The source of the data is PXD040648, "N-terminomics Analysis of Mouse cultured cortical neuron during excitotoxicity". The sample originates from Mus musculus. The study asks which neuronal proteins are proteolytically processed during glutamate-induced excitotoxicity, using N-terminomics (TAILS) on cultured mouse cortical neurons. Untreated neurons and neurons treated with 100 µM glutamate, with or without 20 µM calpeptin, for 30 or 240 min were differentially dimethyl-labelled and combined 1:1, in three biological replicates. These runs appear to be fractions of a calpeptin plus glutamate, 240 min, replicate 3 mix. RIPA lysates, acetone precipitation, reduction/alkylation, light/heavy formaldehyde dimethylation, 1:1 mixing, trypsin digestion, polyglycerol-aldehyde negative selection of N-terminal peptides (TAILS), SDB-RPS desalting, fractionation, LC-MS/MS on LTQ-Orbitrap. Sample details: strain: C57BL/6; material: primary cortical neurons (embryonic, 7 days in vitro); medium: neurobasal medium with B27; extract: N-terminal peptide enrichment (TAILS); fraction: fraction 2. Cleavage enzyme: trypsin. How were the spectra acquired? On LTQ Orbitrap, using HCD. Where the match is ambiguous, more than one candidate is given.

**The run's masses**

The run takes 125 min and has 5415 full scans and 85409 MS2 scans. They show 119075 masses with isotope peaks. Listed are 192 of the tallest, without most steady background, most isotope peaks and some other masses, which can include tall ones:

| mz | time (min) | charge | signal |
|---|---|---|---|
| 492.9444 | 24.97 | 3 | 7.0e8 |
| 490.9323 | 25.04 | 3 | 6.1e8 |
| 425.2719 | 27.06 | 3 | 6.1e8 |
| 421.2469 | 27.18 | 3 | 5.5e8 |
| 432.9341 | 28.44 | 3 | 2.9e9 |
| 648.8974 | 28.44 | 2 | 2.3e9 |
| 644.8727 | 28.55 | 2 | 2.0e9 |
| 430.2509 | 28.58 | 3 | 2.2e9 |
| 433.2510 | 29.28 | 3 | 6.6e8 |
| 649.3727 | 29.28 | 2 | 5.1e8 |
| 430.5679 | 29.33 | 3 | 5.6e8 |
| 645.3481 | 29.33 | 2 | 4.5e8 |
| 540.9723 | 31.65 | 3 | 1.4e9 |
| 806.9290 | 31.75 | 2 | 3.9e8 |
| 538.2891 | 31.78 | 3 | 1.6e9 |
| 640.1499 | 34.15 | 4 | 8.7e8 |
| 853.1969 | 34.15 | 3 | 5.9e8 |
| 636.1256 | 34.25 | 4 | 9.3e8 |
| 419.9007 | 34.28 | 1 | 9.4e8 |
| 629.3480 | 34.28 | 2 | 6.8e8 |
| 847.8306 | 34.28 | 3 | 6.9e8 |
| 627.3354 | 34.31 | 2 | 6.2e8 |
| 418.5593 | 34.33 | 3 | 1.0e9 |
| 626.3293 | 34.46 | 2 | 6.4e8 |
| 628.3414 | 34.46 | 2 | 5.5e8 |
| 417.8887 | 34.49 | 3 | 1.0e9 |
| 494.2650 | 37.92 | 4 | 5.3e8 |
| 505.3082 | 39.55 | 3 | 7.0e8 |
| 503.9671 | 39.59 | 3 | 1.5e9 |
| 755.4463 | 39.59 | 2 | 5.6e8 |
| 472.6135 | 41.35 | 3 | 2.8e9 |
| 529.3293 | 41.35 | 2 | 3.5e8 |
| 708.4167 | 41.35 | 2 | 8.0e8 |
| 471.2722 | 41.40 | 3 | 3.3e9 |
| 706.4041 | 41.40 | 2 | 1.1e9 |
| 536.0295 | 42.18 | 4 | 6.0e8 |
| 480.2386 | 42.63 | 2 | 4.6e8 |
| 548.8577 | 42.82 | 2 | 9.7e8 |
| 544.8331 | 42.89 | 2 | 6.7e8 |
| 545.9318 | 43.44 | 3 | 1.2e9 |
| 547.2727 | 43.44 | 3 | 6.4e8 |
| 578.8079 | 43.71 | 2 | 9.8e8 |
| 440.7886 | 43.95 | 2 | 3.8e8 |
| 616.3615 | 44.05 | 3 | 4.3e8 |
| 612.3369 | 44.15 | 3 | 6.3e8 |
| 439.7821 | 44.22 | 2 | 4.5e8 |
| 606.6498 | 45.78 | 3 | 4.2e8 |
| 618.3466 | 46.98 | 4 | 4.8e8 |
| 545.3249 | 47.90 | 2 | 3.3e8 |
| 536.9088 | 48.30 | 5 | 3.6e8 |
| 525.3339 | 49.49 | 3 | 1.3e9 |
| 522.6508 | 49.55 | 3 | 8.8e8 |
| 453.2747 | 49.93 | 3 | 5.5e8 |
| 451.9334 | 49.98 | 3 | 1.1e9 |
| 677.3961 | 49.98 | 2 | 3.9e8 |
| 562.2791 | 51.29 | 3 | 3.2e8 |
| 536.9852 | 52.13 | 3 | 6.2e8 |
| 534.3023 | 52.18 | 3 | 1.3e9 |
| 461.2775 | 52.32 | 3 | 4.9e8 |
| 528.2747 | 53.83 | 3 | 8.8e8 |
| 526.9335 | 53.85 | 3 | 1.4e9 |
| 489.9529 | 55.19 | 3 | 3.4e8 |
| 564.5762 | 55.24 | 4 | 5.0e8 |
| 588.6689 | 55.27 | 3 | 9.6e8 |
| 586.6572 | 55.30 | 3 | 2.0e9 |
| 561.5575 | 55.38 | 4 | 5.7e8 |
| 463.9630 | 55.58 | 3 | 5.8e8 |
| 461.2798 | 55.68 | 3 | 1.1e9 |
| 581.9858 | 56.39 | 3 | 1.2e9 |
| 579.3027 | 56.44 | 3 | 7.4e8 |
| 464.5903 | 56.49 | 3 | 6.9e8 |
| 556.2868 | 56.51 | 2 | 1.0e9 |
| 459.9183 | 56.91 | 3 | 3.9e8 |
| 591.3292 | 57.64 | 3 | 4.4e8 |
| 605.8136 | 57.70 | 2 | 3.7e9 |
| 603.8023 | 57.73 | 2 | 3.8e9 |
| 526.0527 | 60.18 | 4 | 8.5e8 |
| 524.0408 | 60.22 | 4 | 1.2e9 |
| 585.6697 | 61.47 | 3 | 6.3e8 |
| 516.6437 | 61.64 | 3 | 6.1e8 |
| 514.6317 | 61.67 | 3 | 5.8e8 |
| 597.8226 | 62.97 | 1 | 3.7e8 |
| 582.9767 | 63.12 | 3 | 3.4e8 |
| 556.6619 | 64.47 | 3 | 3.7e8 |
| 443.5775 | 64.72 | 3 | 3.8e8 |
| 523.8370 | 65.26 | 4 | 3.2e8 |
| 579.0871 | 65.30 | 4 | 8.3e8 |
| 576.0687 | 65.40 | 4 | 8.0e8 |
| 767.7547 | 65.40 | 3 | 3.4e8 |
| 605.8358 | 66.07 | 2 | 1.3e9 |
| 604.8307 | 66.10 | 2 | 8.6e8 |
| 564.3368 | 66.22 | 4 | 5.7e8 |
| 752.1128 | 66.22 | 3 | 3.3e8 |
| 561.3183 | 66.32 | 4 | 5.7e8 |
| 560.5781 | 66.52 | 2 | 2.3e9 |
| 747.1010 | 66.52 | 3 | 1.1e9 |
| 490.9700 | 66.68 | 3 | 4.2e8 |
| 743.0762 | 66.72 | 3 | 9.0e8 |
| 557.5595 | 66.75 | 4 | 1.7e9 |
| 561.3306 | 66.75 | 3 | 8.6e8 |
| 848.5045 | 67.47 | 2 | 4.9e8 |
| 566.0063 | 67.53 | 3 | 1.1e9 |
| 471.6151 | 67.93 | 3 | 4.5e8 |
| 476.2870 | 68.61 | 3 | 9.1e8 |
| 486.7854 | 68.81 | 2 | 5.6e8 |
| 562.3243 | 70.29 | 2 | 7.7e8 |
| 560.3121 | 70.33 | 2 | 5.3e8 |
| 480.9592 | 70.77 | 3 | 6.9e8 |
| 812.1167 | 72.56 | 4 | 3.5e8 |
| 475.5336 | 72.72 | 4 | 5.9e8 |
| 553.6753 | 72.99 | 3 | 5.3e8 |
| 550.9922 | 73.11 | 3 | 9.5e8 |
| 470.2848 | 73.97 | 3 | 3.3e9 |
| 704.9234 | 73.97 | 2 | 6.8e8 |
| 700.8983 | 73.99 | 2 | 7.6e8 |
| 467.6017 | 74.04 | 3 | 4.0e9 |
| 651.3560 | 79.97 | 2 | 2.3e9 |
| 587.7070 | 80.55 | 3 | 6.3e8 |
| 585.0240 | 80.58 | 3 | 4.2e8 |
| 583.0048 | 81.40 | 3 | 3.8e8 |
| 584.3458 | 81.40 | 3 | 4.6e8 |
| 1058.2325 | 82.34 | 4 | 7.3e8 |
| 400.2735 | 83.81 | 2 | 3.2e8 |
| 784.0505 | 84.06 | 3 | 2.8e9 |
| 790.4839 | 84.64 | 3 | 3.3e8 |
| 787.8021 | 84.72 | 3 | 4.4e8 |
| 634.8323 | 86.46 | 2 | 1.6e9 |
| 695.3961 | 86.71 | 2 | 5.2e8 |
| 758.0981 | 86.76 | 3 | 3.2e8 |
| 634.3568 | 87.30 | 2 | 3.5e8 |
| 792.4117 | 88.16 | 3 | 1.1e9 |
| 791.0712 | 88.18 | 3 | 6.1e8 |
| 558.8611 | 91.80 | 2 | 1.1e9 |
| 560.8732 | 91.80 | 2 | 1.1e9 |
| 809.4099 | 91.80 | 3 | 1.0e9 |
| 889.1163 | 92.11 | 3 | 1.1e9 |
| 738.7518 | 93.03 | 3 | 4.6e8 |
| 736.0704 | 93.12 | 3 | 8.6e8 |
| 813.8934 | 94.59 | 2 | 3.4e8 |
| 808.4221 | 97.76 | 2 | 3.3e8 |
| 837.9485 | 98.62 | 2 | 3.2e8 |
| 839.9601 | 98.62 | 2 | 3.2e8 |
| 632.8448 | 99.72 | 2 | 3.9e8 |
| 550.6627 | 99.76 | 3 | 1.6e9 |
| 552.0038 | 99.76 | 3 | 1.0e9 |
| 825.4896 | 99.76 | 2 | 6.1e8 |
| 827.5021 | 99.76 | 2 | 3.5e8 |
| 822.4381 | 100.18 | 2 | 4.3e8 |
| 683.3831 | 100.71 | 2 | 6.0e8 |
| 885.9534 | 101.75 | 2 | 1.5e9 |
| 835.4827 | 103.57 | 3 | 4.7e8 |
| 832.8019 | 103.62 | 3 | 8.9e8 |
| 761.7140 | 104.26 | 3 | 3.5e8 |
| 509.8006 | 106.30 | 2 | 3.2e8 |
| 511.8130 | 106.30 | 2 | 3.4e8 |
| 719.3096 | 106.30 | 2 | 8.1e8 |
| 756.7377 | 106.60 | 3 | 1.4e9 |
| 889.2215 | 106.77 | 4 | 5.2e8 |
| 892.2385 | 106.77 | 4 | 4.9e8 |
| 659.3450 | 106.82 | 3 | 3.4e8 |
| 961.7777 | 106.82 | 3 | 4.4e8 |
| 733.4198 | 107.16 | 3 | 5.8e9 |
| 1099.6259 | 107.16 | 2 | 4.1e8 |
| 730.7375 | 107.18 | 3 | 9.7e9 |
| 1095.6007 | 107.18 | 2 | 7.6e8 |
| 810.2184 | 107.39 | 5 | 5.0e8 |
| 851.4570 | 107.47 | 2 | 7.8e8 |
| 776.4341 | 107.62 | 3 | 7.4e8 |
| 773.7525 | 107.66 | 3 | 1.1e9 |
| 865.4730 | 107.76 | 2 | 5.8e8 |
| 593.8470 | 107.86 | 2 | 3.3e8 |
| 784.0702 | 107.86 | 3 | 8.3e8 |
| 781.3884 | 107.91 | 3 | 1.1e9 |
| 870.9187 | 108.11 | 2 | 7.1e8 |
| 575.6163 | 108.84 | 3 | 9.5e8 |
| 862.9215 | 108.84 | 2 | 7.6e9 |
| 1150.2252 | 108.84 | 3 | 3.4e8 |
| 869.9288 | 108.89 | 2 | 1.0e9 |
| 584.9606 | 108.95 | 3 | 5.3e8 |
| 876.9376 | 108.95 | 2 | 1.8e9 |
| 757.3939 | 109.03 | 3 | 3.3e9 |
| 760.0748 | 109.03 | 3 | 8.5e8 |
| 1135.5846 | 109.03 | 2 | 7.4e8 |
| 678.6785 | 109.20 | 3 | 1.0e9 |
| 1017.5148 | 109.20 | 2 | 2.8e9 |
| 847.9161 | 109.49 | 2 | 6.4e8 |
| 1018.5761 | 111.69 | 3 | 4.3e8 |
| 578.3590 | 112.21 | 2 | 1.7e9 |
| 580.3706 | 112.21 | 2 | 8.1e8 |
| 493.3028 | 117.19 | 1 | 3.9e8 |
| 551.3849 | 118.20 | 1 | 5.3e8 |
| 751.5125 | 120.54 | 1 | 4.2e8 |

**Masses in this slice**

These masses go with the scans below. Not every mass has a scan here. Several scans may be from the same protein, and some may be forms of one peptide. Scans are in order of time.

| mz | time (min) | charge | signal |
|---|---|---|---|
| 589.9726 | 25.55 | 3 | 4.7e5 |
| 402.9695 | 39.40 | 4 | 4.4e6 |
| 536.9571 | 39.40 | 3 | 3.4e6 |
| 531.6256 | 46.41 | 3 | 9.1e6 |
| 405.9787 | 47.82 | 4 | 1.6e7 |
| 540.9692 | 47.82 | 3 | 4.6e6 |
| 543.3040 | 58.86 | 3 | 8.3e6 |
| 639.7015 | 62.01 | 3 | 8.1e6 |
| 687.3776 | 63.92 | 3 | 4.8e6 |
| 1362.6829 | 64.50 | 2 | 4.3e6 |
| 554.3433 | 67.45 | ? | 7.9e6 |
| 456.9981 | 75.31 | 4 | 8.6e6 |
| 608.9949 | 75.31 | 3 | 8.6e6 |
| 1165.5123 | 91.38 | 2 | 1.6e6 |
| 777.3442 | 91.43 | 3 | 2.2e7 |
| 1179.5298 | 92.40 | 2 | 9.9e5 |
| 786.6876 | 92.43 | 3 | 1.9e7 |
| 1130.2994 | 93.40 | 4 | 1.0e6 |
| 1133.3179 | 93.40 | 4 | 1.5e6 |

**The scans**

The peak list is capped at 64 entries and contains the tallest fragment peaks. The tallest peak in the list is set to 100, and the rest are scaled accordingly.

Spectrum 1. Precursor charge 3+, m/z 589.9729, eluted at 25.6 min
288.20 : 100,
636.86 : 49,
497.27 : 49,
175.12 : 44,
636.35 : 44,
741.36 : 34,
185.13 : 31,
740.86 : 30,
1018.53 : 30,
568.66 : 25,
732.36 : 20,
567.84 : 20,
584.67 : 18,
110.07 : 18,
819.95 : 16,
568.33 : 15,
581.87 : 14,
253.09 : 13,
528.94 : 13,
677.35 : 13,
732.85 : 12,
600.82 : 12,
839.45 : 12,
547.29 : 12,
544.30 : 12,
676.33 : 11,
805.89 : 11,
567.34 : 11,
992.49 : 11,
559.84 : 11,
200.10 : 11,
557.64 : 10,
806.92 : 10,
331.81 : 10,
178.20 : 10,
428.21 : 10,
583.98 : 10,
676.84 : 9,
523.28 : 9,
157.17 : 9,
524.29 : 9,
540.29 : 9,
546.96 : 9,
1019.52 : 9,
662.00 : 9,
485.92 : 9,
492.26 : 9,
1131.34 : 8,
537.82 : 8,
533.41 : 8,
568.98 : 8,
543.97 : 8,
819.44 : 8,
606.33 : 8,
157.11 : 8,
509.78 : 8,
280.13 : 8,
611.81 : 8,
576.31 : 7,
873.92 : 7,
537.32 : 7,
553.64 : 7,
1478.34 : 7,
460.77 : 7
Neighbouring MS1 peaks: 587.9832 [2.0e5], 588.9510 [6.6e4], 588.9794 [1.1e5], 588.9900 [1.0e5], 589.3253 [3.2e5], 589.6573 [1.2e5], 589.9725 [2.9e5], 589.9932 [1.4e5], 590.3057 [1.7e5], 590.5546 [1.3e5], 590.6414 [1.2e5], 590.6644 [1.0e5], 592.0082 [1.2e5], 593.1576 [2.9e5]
Fragment assignments:
110.07  imm. H
157.11  y1-H2O
175.12  y1
288.20  y2
540.29  y4
546.96  y12^3
547.29  y12^3 13C
583.98  precursor-H2O^3
677.35  y5
732.36  b11-NH3^2
740.86  b11^2
741.36  b11^2 13C
819.95  y12^2
992.49  b7
Ranked matches:
- EEK[Dimethyl]YEK[Dimethyl]EVHHDIR - 80%
Source protein: Coxsackievirus and adenovirus receptor homolog (Cxadr, P97792), if the peptide is right

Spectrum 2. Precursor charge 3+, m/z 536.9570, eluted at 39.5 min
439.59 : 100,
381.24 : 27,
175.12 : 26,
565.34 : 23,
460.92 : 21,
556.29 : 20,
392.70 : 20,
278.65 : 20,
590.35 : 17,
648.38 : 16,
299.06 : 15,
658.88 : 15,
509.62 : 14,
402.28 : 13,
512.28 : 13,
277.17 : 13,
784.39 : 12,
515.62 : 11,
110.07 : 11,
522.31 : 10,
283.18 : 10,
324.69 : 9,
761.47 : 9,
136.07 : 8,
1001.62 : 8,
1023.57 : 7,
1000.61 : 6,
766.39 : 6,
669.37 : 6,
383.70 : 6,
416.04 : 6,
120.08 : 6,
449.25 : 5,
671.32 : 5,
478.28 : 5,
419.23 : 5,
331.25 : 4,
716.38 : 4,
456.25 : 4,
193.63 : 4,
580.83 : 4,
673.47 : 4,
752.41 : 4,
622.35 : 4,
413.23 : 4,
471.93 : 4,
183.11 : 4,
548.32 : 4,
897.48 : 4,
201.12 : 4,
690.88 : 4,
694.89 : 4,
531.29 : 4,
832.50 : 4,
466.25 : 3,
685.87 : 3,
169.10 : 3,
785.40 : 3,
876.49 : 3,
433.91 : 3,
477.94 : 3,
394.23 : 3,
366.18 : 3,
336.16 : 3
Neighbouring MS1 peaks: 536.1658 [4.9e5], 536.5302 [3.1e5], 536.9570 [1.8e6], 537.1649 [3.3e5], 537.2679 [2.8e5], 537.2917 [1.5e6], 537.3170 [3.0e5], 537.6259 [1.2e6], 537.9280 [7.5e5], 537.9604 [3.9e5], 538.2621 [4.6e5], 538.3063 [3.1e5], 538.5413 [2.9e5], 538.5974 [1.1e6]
Fragment assignments:
110.07  imm. H
120.08  imm. F
136.07  imm. Y
175.12  y1
201.12  a2
283.18  y4^2
331.25  y2
366.18  b3
381.24  y6-CH4SO^2
383.70  b6-H2O^2
392.70  b6^2
402.28  y3
413.23  y6^2
419.23  K[Dimethyl]FD internal
449.25  b7^2
460.92  y10^3
515.62  precursor-CH4SO^3
522.31  b4
531.29  precursor-NH3^3
548.32  y4-NH3
556.29  DHK[Dimethyl]F internal
565.34  y4
590.35  y9-CH4SO^2
622.35  y9^2
648.38  y5-CH4SO
658.88  y10-CH4SO^2
669.37  b5
690.88  y10^2
761.47  y6-CH4SO
766.39  b6-H2O
784.39  b6
876.49  y7-CH4SO
897.48  b7
1023.57  y8-CH4SO
Ranked matches:
- LDHK[Dimethyl]FDLM[Oxidation]YAK[Dimethyl]R - 90%
Source protein: Tubulin alpha-1A chain (Tuba1a, P68369) (or a close relative)

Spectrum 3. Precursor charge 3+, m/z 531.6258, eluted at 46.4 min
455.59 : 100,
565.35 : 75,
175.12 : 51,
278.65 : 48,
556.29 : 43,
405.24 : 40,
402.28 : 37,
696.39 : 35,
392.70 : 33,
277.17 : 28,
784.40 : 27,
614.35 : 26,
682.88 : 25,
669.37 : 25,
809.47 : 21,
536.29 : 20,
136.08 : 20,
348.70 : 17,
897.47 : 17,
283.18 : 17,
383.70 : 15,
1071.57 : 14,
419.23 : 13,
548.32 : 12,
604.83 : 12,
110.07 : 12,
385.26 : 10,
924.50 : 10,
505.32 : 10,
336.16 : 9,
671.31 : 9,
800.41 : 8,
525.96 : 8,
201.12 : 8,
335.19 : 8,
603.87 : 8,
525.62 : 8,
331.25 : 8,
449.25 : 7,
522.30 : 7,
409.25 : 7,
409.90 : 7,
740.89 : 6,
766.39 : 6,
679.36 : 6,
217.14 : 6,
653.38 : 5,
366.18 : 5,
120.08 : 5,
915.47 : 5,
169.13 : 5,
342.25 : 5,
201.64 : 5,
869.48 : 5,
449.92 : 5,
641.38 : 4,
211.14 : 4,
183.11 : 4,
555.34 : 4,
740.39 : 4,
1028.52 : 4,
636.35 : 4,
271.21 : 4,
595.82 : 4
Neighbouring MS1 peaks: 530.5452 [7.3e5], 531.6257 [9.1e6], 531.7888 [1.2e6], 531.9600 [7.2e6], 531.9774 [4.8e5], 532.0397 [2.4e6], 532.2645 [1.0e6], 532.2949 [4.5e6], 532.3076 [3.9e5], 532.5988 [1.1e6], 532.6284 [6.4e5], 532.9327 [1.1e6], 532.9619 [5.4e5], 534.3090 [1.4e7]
Compared with scan 2, this peptide measures about 15.99 Da lighter. The peaks in common include scan 2's b6^2, b7, b7^2, y1, y2, y3, y4 and y4^2. Shifted by that mass, divided by the ion's charge: scan 2's y6^2 to 405.24, y9^2 to 614.35, y10^2 to 682.88, y10^3 to 455.59.
Fragment assignments:
110.07  imm. H
120.08  imm. F
136.08  imm. Y
175.12  y1
201.12  a2
201.64  y3^2
283.18  y4^2
331.25  y2
335.19  b5^2
348.70  y5^2
366.18  b3
383.70  b6-H2O^2
385.26  y3-NH3
392.70  b6^2
402.28  y3
405.24  y6^2
409.90  y9^3
419.23  K[Dimethyl]FD internal
449.25  b7^2
455.59  y10^3
522.30  b4
525.62  precursor-H2O^3
525.96  precursor-H2O^3 13C
536.29  y8^2
548.32  y4-NH3
556.29  DHK[Dimethyl]F internal
565.35  y4
614.35  y9^2
641.38  a5
669.37  b5
679.36  y5-NH3
682.88  y10^2
696.39  y5
740.39  y11^2
740.89  y11^2 13C
766.39  b6-H2O
784.40  b6
809.47  y6
897.47  b7
924.50  y7
1028.52  b8
1071.57  y8
Ranked matches:
- LDHK[Dimethyl]FDLMYAK[Dimethyl]R - 90%
Source protein: Tubulin alpha-1A chain (Tuba1a, P68369) (or a close relative)

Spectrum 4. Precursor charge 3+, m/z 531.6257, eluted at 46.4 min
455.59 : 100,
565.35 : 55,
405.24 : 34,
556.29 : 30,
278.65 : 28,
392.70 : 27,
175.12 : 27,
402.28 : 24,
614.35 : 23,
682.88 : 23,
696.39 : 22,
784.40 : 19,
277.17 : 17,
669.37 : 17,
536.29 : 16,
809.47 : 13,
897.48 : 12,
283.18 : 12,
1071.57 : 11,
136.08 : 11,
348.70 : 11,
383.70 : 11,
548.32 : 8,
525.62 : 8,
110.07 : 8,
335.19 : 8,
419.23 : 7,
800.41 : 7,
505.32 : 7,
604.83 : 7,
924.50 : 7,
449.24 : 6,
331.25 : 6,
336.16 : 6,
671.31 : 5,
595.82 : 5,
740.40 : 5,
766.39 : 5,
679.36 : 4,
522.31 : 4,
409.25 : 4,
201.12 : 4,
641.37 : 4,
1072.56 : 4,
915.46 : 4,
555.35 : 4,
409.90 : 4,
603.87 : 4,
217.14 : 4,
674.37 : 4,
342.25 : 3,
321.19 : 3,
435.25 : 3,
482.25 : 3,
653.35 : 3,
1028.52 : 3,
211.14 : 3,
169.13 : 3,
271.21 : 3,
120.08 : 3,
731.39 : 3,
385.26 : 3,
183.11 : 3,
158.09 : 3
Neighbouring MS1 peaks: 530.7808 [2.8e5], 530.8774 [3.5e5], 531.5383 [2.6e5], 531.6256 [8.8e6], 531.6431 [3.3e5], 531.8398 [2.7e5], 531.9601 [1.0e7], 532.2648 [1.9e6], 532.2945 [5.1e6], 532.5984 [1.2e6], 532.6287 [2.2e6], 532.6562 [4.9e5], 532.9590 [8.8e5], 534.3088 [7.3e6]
The same precursor as scan 3 and at about the same time. The peaks in common include that scan's y7, y8, y8^2, y9^2, y9^3, y10^2, y10^3 and y11^2.
Fragment assignments:
110.07  imm. H
120.08  imm. F
136.08  imm. Y
158.09  y1-NH3
175.12  y1
201.12  a2
283.18  y4^2
331.25  y2
335.19  b5^2
348.70  y5^2
383.70  b6-H2O^2
385.26  y3-NH3
392.70  b6^2
402.28  y3
405.24  y6^2
409.90  y9^3
419.23  K[Dimethyl]FD internal
449.24  b7^2
455.59  y10^3
522.31  b4
525.62  precursor-H2O^3
536.29  y8^2
548.32  y4-NH3
556.29  DHK[Dimethyl]F internal
565.35  y4
614.35  y9^2
641.37  a5
669.37  b5
674.37  y10-NH3^2
679.36  y5-NH3
682.88  y10^2
696.39  y5
731.39  y11-H2O^2
740.40  y11^2
766.39  b6-H2O
784.40  b6
809.47  y6
897.48  b7
924.50  y7
1028.52  b8
1071.57  y8
Ranked matches:
- LDHK[Dimethyl]FDLMYAK[Dimethyl]R - 90%
Source protein: Tubulin alpha-1A chain (Tuba1a, P68369) (or a close relative)

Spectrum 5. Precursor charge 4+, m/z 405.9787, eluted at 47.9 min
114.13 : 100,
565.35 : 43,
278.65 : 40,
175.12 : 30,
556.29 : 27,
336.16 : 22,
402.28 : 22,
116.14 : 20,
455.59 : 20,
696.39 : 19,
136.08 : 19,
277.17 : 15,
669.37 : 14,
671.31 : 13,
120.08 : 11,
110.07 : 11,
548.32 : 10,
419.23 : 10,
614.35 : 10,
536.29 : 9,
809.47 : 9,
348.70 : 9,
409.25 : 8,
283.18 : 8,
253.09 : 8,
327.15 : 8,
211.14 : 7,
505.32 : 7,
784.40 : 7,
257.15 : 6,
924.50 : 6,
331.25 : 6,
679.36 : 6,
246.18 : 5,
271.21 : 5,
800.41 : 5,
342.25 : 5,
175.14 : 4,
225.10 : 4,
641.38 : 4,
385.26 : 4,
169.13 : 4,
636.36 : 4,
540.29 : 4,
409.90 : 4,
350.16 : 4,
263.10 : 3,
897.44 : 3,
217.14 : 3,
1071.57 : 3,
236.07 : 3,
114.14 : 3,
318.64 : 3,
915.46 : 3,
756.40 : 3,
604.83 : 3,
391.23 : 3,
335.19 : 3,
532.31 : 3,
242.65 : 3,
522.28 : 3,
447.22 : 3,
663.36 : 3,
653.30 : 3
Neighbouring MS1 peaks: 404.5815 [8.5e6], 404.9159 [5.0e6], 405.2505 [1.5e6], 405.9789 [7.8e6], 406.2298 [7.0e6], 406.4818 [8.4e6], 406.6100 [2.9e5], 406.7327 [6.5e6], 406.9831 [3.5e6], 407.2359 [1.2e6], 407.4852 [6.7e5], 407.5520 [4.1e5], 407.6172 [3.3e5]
Compared with scan 3, the neutral mass is about 28.03 Da heavier. The peaks in common include scan 3's y5^2, y6, y7, y8, y8^2, y9^2, y9^3 and y10^3.
Fragment assignments:
110.07  imm. H
114.13  a1
120.08  imm. F
136.08  imm. Y
175.12  y1
225.10  DH-CO internal
253.09  DH internal
257.15  b2
263.10  FD internal
283.18  y4^2
331.25  y2
348.70  y5^2
385.26  y3-NH3
402.28  y3
409.90  y9^3
419.23  K[Dimethyl]FD internal
455.59  y10^3
522.28  MYAK[Dimethyl] internal
532.31  K[Dimethyl]FDL internal
536.29  y8^2
548.32  y4-NH3
556.29  DHK[Dimethyl]F internal
565.35  y4
614.35  y9^2
679.36  y5-NH3
696.39  y5
809.47  y6
924.50  y7
1071.57  y8
Ranked matches:
- [Dimethyl]-LDHK[Dimethyl]FDLMYAK[Dimethyl]R - 90%
Source protein: Tubulin alpha-1A chain (Tuba1a, P68369) (or a close relative)

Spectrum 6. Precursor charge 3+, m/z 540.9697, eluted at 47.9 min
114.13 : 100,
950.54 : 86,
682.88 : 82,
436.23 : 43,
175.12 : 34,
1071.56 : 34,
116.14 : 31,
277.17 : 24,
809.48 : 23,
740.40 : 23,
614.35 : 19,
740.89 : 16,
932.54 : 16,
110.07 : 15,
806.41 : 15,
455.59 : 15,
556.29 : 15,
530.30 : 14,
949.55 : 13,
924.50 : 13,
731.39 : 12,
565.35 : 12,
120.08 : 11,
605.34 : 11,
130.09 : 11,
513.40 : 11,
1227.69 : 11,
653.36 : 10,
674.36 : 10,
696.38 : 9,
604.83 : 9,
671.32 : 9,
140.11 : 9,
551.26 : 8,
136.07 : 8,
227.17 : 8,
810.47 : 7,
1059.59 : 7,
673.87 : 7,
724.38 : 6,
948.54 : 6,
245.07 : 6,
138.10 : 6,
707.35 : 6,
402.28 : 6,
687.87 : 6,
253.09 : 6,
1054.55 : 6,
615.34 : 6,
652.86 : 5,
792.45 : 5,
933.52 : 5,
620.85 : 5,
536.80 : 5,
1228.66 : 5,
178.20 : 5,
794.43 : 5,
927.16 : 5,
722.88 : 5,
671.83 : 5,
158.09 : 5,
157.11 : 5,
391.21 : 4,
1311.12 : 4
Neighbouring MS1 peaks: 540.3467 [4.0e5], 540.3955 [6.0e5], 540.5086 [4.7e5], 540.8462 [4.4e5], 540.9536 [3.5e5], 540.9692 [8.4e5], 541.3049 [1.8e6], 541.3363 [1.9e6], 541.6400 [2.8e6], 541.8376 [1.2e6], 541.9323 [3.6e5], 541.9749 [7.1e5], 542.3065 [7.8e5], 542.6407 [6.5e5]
The same neutral mass as scan 5, in a different charge state and at about the same time. Recurring here: scan 5's y3, y4, y5, y6, y7, y8, y9^2 and y10^3.
Fragment assignments:
110.07  imm. H
114.13  a1
120.08  imm. F
136.07  imm. Y
157.11  y1-H2O
158.09  y1-NH3
175.12  y1
253.09  DH internal
402.28  y3
455.59  y10^3
556.29  DHK[Dimethyl]F internal
565.35  y4
605.34  y9-H2O^2
614.35  y9^2
673.87  y10-H2O^2
674.36  y10-NH3^2
682.88  y10^2
696.38  y5
731.39  y11-H2O^2
740.40  y11^2
809.48  y6
924.50  y7
1054.55  y8-NH3
1071.56  y8
1227.69  y9
Ranked matches:
- [Dimethyl]-LDHK[Dimethyl]FDLMYAK[Dimethyl]R - 90%
Source protein: Tubulin alpha-1A chain (Tuba1a, P68369) (or a close relative)

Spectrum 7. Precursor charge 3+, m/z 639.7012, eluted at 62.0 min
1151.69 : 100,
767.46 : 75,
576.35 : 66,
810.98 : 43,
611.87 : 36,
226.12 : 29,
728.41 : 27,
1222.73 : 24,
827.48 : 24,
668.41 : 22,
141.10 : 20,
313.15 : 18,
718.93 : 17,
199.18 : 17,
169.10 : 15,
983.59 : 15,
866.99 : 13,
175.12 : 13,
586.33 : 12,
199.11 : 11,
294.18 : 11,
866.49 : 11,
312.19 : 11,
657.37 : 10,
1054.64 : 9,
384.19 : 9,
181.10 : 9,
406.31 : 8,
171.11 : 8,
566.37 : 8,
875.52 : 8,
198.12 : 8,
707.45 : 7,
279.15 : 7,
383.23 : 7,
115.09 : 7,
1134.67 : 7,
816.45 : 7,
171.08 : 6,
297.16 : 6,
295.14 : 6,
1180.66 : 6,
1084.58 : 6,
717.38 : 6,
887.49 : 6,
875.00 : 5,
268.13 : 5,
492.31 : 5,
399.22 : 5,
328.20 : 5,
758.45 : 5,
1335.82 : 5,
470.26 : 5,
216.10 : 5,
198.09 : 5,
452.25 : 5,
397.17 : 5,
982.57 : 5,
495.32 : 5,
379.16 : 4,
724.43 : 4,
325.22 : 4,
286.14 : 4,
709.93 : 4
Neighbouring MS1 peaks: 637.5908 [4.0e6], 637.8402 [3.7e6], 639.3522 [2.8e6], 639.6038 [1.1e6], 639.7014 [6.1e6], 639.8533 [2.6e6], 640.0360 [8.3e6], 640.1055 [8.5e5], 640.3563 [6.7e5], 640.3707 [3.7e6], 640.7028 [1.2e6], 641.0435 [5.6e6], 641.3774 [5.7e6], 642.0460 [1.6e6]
Fragment assignments:
141.10  a2
169.10  b2
171.11  VA internal
175.12  y1
181.10  PT-H2O internal
198.09  QS-H2O internal
198.12  PQ-CO internal
199.11  PT internal
216.10  QS internal
226.12  PQ internal
268.13  SPT-H2O internal
279.15  b3-H2O
286.14  SPT internal
294.18  PTL-H2O internal
295.14  PQS-H2O internal
297.16  b3
312.19  PTL internal
313.15  PQS internal
325.22  PAK[Dimethyl] internal
383.23  PTLA internal
384.19  b4
399.22  SPTL internal
566.37  PAK[Dimethyl]VAA internal
576.35  y11^2
586.33  y5
611.87  y12^2
657.37  y6
668.41  y13^2
709.93  y14-H2O^2
718.93  y14^2
728.41  y7
758.45  y15-H2O^2
767.46  y15^2
810.98  y16^2
827.48  y8
866.49  y17-NH3^2
866.99  y17-NH3^2 13C
875.00  y17^2
1054.64  y10
1134.67  y11-NH3
1151.69  y11
1222.73  y12
1335.82  y13
Ranked matches:
- APQSPTLAPAK[Dimethyl]VAAPNLSR - 90%
Source protein: Coxsackievirus and adenovirus receptor homolog (Cxadr, P97792)

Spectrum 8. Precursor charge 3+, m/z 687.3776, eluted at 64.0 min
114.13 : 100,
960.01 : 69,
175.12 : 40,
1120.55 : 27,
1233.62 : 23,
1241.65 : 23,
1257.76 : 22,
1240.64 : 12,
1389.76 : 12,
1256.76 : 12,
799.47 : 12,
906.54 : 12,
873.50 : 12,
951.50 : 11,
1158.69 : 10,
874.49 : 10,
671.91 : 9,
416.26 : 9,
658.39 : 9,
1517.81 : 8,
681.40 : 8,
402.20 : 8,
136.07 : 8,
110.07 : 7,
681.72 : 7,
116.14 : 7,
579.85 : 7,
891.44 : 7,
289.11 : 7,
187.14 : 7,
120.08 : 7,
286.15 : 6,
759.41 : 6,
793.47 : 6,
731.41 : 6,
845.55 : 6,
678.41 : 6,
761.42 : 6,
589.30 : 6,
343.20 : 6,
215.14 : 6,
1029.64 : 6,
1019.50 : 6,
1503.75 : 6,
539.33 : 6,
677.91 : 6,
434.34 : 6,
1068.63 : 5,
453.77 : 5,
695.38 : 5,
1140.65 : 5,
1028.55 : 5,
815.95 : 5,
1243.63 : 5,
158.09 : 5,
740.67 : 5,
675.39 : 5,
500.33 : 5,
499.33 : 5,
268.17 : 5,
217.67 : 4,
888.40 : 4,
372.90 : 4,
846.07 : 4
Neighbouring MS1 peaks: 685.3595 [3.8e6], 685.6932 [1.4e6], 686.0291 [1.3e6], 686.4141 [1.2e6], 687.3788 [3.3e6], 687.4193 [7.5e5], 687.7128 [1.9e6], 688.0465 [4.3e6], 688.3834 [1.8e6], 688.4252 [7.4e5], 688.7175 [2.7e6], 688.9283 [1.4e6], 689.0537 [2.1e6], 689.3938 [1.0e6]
Fragment assignments:
114.13  a1
158.09  y1-NH3
175.12  y1
187.14  IT-CO internal
215.14  IT internal
286.15  y2-NH3
289.11  SSN internal
343.20  ITQ internal
402.20  SSNI internal
416.26  y3
499.33  QK[Dimethyl]IT internal
695.38  y11^2
731.41  y6
759.41  y12^2
815.95  y13^2
891.44  y7
951.50  y16-NH3^2
960.01  y16^2
1019.50  y8
1120.55  y9
1233.62  y10
1389.76  y11
1517.81  y12
Ranked matches:
- [Dimethyl]-ISSNIQK[Dimethyl]ITQC[Carbamidomethyl]SVEIQR - 90%
Source protein: Syntaxin-7 (Stx7, O70439)

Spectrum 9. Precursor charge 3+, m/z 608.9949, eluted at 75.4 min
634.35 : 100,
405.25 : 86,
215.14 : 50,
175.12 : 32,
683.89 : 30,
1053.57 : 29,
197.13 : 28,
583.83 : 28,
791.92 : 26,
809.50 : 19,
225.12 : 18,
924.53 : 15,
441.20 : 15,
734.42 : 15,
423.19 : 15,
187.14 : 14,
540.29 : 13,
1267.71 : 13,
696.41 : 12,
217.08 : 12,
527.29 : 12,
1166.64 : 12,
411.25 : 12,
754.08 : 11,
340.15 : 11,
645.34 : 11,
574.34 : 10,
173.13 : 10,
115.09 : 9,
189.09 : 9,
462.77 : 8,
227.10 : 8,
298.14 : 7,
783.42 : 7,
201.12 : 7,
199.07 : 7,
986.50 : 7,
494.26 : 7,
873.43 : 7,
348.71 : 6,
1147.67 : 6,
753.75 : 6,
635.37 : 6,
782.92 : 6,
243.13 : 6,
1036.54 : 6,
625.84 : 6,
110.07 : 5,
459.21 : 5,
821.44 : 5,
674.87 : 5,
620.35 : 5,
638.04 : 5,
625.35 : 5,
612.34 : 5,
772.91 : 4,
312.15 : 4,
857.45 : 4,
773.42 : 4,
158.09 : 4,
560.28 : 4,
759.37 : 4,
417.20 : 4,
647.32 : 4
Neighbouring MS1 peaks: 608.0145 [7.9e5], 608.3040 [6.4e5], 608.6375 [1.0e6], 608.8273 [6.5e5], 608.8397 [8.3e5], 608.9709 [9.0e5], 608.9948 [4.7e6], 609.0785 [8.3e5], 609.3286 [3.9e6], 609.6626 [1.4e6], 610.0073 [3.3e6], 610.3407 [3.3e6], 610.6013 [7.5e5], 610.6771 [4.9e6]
Fragment assignments:
110.07  imm. H
158.09  y1-NH3
173.13  TV-CO internal
175.12  y1
189.09  DT-CO internal
199.07  DT-H2O internal
201.12  TV internal
215.14  a2
217.08  DT internal
225.12  b2-H2O
243.13  b2
340.15  b3-H2O
348.71  y5^2
405.25  y6^2
411.25  y3
417.20  DTVT internal
441.20  b4-H2O
459.21  b4
462.77  y7^2
527.29  y8^2
540.29  y4
583.83  y9^2
625.35  y10-H2O^2
625.84  y10-NH3^2
634.35  y10^2
683.89  y11^2
696.41  y5
734.42  y12^2
782.92  y13-H2O^2
783.42  y13-NH3^2
791.92  y13^2
809.50  y6
924.53  y7
1036.54  y8-NH3
1053.57  y8
1166.64  y9
1267.71  y10
Ranked matches:
- ELDTVTLEDIK[Dimethyl]EHVR - 90%
Source protein: 26S proteasome non-ATPase regulatory subunit 3 (Psmd3, P14685)

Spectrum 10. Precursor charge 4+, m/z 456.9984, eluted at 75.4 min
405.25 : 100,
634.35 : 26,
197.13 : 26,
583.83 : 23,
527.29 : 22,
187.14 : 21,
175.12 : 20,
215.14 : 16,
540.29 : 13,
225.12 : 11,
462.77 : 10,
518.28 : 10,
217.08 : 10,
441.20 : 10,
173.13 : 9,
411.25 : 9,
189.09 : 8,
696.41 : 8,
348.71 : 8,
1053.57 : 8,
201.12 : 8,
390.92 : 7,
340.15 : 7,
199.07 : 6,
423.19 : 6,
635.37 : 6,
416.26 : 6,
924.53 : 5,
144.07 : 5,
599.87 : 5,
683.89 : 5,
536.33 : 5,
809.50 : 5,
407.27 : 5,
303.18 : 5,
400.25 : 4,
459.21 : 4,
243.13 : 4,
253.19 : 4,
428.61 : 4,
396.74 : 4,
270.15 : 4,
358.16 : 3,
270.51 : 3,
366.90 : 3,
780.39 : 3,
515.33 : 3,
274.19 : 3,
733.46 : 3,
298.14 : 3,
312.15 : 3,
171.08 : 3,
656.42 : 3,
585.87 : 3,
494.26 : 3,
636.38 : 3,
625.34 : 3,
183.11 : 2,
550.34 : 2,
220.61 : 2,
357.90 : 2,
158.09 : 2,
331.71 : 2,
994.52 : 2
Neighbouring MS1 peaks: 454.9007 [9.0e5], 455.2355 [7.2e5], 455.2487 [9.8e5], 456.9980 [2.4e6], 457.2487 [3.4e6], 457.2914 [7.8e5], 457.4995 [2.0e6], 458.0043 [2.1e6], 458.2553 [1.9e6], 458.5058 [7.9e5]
Same neutral mass as scan 9, in a different charge state and at about the same time. Recurring here: scan 9's y6^2, y7, y7^2, y8, y8^2, y9^2, y10^2 and y11^2.
Fragment assignments:
158.09  y1-NH3
173.13  TV-CO internal
175.12  y1
183.11  TV-H2O internal
189.09  DT-CO internal
199.07  DT-H2O internal
201.12  TV internal
215.14  a2
217.08  DT internal
225.12  b2-H2O
243.13  b2
270.51  y6^3
274.19  y2
340.15  b3-H2O
348.71  y5^2
358.16  b3
396.74  y6-NH3^2
405.25  y6^2
411.25  y3
441.20  b4-H2O
459.21  b4
462.77  y7^2
518.28  y8-H2O^2
527.29  y8^2
540.29  y4
583.83  y9^2
625.34  y10-H2O^2
634.35  y10^2
683.89  y11^2
696.41  y5
809.50  y6
924.53  y7
1053.57  y8
Ranked matches:
- ELDTVTLEDIK[Dimethyl]EHVR - 90%
Source protein: 26S proteasome non-ATPase regulatory subunit 3 (Psmd3, P14685)

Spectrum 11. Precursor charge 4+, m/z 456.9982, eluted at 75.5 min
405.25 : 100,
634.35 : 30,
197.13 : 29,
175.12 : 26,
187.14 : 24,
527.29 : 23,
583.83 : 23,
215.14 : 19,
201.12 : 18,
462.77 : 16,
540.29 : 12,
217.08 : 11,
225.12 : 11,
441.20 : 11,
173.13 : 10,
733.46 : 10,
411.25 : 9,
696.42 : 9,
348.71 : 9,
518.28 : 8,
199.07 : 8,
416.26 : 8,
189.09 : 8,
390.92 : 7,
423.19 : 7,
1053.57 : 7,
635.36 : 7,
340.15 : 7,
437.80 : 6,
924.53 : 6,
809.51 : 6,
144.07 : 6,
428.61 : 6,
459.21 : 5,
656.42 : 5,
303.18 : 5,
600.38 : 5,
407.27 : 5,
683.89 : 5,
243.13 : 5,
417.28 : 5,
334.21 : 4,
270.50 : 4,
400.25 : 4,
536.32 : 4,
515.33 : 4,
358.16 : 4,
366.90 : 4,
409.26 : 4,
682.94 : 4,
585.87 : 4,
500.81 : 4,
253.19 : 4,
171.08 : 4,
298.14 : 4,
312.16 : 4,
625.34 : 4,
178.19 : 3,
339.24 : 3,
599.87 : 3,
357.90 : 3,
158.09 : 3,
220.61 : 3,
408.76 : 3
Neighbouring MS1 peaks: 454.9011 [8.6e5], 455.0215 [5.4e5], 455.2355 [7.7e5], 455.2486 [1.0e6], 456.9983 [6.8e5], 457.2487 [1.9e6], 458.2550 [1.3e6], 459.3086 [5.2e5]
Same precursor as scan 10 and at about the same time. Shared peaks include scan 10's y6^3, y7, y7^2, y8, y8^2, y9^2, y10^2 and y11^2.
Fragment assignments:
158.09  y1-NH3
173.13  TV-CO internal
175.12  y1
189.09  DT-CO internal
199.07  DT-H2O internal
201.12  TV internal
215.14  a2
217.08  DT internal
225.12  b2-H2O
243.13  b2
270.50  y6^3
340.15  b3-H2O
348.71  y5^2
358.16  b3
405.25  y6^2
411.25  y3
441.20  b4-H2O
459.21  b4
462.77  y7^2
518.28  y8-H2O^2
527.29  y8^2
536.32  IK[Dimethyl]EH internal
540.29  y4
583.83  y9^2
625.34  y10-H2O^2
634.35  y10^2
683.89  y11^2
696.42  y5
809.51  y6
924.53  y7
1053.57  y8
Ranked matches:
- ELDTVTLEDIK[Dimethyl]EHVR - 90%
Source protein: 26S proteasome non-ATPase regulatory subunit 3 (Psmd3, P14685)

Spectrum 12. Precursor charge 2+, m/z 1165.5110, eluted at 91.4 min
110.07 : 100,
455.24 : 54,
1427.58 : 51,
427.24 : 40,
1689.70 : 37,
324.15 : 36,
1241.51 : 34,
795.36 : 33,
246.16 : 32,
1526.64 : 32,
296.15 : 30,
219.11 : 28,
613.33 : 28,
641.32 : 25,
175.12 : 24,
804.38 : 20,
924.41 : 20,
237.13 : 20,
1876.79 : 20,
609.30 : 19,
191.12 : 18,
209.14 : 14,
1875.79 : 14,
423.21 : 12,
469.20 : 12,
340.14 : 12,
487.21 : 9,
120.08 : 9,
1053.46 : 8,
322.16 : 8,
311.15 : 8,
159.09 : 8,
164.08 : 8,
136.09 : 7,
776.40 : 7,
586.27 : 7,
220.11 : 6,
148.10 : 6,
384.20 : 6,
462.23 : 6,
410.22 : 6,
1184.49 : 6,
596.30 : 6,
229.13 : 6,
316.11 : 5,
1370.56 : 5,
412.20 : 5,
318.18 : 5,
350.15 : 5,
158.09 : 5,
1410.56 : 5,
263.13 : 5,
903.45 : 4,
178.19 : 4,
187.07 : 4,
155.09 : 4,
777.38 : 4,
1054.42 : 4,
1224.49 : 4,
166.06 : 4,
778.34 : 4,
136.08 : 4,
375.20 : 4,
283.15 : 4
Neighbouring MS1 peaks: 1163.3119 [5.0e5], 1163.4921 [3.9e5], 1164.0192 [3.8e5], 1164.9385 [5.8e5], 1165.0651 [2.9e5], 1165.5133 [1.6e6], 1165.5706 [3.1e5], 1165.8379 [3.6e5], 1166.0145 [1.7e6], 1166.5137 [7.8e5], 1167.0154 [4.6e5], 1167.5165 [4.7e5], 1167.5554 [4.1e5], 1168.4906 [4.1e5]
Fragment assignments:
110.07  imm. H
120.08  imm. F
136.08  imm. Y
158.09  y1-NH3
159.09  imm. W
175.12  y1
187.07  GE internal
191.12  a2
209.14  VH-CO internal
219.11  b2
229.13  y2-NH3
237.13  VH internal
246.16  y2
296.15  HW-CO internal
316.11  EEG internal
318.18  b3
322.16  WY-CO internal
324.15  HW internal
350.15  WY internal
375.20  y3
384.20  FVH internal
423.21  VHW internal
427.24  a4
455.24  b4
462.23  y4
487.21  HWY internal
586.27  VHWY internal
609.30  y5
613.33  a5
641.32  b5
778.34  y7-NH3
795.36  y7
804.38  b6
903.45  b7
924.41  y8
1184.49  y10
1224.49  y11-NH3
1241.51  y11
1370.56  y12
1410.56  y13-NH3
1427.58  y13
1526.64  y14
1689.70  y15
1875.79  y16
1876.79  y16 13C
Ranked matches:
- AFVHWYVGEGMEEGEFSEAR - 99%
Source protein: Tubulin alpha-1A chain (Tuba1a, P68369) (or a close relative)

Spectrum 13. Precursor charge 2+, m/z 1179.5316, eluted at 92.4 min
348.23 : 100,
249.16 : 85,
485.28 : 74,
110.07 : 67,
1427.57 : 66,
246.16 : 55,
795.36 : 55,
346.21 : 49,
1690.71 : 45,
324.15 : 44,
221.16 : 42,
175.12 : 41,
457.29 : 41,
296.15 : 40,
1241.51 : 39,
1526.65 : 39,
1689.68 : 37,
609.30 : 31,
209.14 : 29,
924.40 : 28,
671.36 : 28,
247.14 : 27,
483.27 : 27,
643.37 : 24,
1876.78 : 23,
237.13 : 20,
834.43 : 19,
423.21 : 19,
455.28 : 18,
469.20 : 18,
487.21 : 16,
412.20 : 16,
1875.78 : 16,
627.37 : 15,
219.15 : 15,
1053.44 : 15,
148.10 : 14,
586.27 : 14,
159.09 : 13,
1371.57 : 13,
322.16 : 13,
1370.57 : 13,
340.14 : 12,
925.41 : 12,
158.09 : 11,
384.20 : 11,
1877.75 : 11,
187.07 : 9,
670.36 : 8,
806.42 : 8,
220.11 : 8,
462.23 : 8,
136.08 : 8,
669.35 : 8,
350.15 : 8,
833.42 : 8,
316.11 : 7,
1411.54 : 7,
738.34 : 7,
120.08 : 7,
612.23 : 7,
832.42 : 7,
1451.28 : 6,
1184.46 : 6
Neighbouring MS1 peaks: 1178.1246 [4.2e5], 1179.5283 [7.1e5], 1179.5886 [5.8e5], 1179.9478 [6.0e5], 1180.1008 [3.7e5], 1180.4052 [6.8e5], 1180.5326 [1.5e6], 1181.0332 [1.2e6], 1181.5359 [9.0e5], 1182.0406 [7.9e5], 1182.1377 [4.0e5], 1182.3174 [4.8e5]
Relative to scan 12, this peptide measures about 28.04 Da heavier. Recurring here: that scan's y7, y8, y11, y12, y13, y14, y15 and y16. Shifted by that mass: scan 12's b4 to 483.27, b5 to 669.35, b6 to 832.42.
Fragment assignments:
110.07  imm. H
120.08  imm. F
136.08  imm. Y
158.09  y1-NH3
159.09  imm. W
175.12  y1
187.07  GE internal
209.14  VH-CO internal
219.15  a2
237.13  VH internal
246.16  y2
247.14  b2
296.15  HW-CO internal
316.11  EEG internal
322.16  WY-CO internal
324.15  HW internal
346.21  b3
350.15  WY internal
384.20  FVH internal
423.21  VHW internal
455.28  a4
462.23  y4
483.27  b4
487.21  HWY internal
586.27  VHWY internal
609.30  y5
669.35  b5
738.34  y6
795.36  y7
832.42  b6
924.40  y8
1053.44  y9
1241.51  y11
1370.57  y12
1371.57  y12 13C
1427.57  y13
1526.65  y14
1689.68  y15
1875.78  y16
1876.78  y16 13C
Ranked matches:
- [Dimethyl]-AFVHWYVGEGMEEGEFSEAR - 90%
Source protein: Tubulin alpha-1A chain (Tuba1a, P68369) (or a close relative)

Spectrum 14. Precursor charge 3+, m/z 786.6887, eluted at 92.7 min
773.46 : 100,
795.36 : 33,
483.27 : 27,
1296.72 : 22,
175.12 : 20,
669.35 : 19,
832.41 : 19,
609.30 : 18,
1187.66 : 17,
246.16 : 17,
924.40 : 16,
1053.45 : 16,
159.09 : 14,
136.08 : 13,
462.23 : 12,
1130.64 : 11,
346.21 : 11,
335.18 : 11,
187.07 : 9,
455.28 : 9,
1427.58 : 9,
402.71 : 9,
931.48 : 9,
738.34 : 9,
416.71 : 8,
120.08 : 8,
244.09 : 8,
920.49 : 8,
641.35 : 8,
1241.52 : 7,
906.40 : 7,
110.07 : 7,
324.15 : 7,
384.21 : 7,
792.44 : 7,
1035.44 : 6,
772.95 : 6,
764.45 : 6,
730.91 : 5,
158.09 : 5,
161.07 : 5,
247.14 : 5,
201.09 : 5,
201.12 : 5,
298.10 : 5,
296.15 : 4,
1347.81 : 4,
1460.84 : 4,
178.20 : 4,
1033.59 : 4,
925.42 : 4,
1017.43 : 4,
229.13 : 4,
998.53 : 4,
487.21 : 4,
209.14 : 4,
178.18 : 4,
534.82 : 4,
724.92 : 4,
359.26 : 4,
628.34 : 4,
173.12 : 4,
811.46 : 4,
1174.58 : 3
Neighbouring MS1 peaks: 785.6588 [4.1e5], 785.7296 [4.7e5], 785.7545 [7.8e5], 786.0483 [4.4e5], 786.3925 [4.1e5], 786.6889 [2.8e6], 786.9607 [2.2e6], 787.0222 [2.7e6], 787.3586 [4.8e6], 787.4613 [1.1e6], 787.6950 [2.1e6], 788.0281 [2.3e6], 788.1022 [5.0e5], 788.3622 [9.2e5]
Same neutral mass as scan 13, in a different charge state and at about the same time. Recurring here: scan 13's y4, y5, y6, y7, y8, y9, y11 and y13.
Fragment assignments:
110.07  imm. H
120.08  imm. F
136.08  imm. Y
158.09  y1-NH3
159.09  imm. W
175.12  y1
187.07  GE internal
201.09  EA internal
229.13  y2-NH3
244.09  GEG internal
246.16  y2
247.14  b2
296.15  y5-H2O^2
324.15  HW internal
335.18  b5^2
346.21  b3
384.21  FVH internal
416.71  b6^2
455.28  a4
462.23  y4
483.27  b4
487.21  HWY internal
609.30  y5
641.35  a5
669.35  b5
738.34  y6
795.36  y7
832.41  b6
906.40  y8-H2O
924.40  y8
931.48  b7
1035.44  y9-H2O
1053.45  y9
1241.52  y11
1427.58  y13
Ranked matches:
- [Dimethyl]-AFVHWYVGEGMEEGEFSEAR - 90%
Source protein: Tubulin alpha-1A chain (Tuba1a, P68369) (or a close relative)

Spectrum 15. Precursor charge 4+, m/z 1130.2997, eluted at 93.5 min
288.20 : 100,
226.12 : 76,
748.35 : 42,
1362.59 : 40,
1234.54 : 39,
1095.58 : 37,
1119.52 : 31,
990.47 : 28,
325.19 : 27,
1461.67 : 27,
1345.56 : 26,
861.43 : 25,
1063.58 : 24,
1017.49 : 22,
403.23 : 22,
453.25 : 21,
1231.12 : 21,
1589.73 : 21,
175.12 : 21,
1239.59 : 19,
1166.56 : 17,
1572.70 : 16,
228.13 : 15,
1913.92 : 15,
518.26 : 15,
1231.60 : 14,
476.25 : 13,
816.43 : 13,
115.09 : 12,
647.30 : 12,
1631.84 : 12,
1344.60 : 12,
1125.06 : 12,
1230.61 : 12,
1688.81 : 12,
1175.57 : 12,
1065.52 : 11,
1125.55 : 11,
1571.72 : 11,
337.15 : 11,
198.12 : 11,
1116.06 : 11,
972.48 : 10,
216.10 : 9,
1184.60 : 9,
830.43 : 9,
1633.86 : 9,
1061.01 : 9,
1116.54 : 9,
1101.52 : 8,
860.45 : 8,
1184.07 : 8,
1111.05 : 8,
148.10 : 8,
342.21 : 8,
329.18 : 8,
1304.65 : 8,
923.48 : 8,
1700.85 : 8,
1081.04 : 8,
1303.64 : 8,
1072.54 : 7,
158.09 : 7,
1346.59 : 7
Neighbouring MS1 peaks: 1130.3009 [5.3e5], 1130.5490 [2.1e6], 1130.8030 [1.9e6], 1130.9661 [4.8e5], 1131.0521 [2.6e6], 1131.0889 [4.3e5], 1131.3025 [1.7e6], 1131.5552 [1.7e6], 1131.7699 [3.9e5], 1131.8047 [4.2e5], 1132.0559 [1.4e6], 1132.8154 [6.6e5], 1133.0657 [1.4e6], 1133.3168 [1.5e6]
Fragment assignments:
158.09  y1-NH3
175.12  y1
198.12  QP-CO internal
216.10  SQ internal
226.12  QP internal
228.13  NL internal
288.20  y2
325.19  PQV internal
329.18  b4
403.23  y3
453.25  QPQV internal
476.25  b5
518.26  y4
647.30  y5
748.35  y6
830.43  b15^2
861.43  y7
923.48  b17^2
972.48  y8-H2O
990.47  y8
1072.54  b19-NH3^2
1081.04  b19^2
1101.52  y9-H2O
1116.06  b20-NH3^2
1119.52  y9
1230.61  b22-NH3^2
1231.12  b22-NH3^2 13C
1234.54  y10
1344.60  y11-H2O
1345.56  y11-NH3
1362.59  y11
1461.67  y12
1571.72  y13-H2O
1572.70  y13-NH3
1589.73  y13
1688.81  y14
1913.92  y16
Ranked matches:
- [Dimethyl]-VSGGFPEDSSK[Dimethyl]EK[Dimethyl]NLVSWESQTQPQVQVQDEEITEDDLR - 90%
Source protein: Syntaxin-7 (Stx7, O70439)

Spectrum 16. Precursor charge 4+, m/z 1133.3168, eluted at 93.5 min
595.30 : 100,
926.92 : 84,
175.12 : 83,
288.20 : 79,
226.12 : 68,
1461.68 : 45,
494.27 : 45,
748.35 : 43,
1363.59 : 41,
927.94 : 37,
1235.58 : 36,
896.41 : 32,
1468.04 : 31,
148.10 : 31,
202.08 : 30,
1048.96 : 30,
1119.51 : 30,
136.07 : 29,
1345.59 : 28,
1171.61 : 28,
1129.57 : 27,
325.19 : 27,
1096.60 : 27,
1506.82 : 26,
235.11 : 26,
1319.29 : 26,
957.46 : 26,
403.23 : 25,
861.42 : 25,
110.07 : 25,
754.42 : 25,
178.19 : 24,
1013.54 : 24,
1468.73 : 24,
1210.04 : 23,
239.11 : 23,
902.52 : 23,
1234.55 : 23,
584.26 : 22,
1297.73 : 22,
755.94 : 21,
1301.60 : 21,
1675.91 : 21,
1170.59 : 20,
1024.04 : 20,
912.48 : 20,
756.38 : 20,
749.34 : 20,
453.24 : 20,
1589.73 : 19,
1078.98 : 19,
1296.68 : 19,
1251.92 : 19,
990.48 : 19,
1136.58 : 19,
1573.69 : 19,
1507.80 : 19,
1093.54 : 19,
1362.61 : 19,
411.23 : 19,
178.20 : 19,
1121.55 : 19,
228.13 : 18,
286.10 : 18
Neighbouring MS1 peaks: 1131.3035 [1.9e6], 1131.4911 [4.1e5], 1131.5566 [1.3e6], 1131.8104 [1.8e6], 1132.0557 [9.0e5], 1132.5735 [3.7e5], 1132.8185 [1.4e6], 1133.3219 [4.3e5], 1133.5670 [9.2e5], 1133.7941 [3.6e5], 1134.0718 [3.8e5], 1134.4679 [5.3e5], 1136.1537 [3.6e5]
Fragment assignments:
175.12  y1
202.08  SGG internal
288.20  y2
325.19  PQV internal
403.23  y3
748.35  y6
861.42  y7
957.46  y16^2
990.48  y8
1119.51  y9
1234.55  y10
1235.58  y21-NH3^2
1345.59  y11-NH3
1362.61  y11
1461.68  y12
1589.73  y13
Ranked matches:
- [Dimethyl:2H(4)]-VSGGFPEDSSK[Dimethyl:2H(4)]EK[Dimethyl:2H(4)]NLVSWESQTQPQVQVQDEEITEDDLR - 40%
Source protein: Syntaxin-7 (Stx7, O70439), if the peptide is right

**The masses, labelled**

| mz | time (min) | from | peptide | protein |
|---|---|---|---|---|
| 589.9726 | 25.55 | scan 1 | EEK[Dimethyl]YEK[Dimethyl]EVHHDIR (uncertain) | Cxadr, if the peptide is right |
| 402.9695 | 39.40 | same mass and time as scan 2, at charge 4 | LDHK[Dimethyl]FDLM[Oxidation]YAK[Dimethyl]R | Tuba1a (or a close relative) |
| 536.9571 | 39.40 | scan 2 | LDHK[Dimethyl]FDLM[Oxidation]YAK[Dimethyl]R | Tuba1a (or a close relative) |
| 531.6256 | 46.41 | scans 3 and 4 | LDHK[Dimethyl]FDLMYAK[Dimethyl]R | Tuba1a (or a close relative) |
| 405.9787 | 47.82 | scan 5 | [Dimethyl]-LDHK[Dimethyl]FDLMYAK[Dimethyl]R | Tuba1a (or a close relative) |
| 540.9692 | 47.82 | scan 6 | [Dimethyl]-LDHK[Dimethyl]FDLMYAK[Dimethyl]R | Tuba1a (or a close relative) |
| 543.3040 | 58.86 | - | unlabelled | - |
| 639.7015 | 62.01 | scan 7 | APQSPTLAPAK[Dimethyl]VAAPNLSR | Cxadr |
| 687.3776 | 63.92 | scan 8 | [Dimethyl]-ISSNIQK[Dimethyl]ITQC[Carbamidomethyl]SVEIQR | Stx7 |
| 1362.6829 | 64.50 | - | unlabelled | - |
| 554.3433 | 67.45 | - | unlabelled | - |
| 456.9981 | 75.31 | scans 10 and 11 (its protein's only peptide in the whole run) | ELDTVTLEDIK[Dimethyl]EHVR | Psmd3 (rests on one peptide) |
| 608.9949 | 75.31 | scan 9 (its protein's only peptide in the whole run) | ELDTVTLEDIK[Dimethyl]EHVR | Psmd3 (rests on one peptide) |
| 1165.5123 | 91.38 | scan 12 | AFVHWYVGEGMEEGEFSEAR | Tuba1a (or a close relative) |
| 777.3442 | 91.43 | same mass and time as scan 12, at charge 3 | AFVHWYVGEGMEEGEFSEAR | Tuba1a (or a close relative) |
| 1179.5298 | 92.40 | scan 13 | [Dimethyl]-AFVHWYVGEGMEEGEFSEAR | Tuba1a (or a close relative) |
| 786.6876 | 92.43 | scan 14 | [Dimethyl]-AFVHWYVGEGMEEGEFSEAR | Tuba1a (or a close relative) |
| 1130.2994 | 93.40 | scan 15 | [Dimethyl]-VSGGFPEDSSK[Dimethyl]EK[Dimethyl]NLVSWESQTQPQVQVQDEEITEDDLR | Stx7 |
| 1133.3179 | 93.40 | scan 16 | [Dimethyl:2H(4)]-VSGGFPEDSSK[Dimethyl:2H(4)]EK[Dimethyl:2H(4)]NLVSWESQTQPQVQVQDEEITEDDLR (only a guess) | Stx7, if the peptide is right |

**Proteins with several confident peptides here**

- Scans 2, 3, 4, 5, 6, 12, 13 and 14: 2 peptides of Tubulin alpha-1A chain (Tuba1a, P68369). These scans cover residues 391-422 of its 451 residues. Each could also come from a close relative.
- Scans 8 and 15: 2 peptides of Syntaxin-7 (Stx7, O70439). These scans cover residues 18-34 and 128-166 of its 261 residues. Scan 16 may belong here too.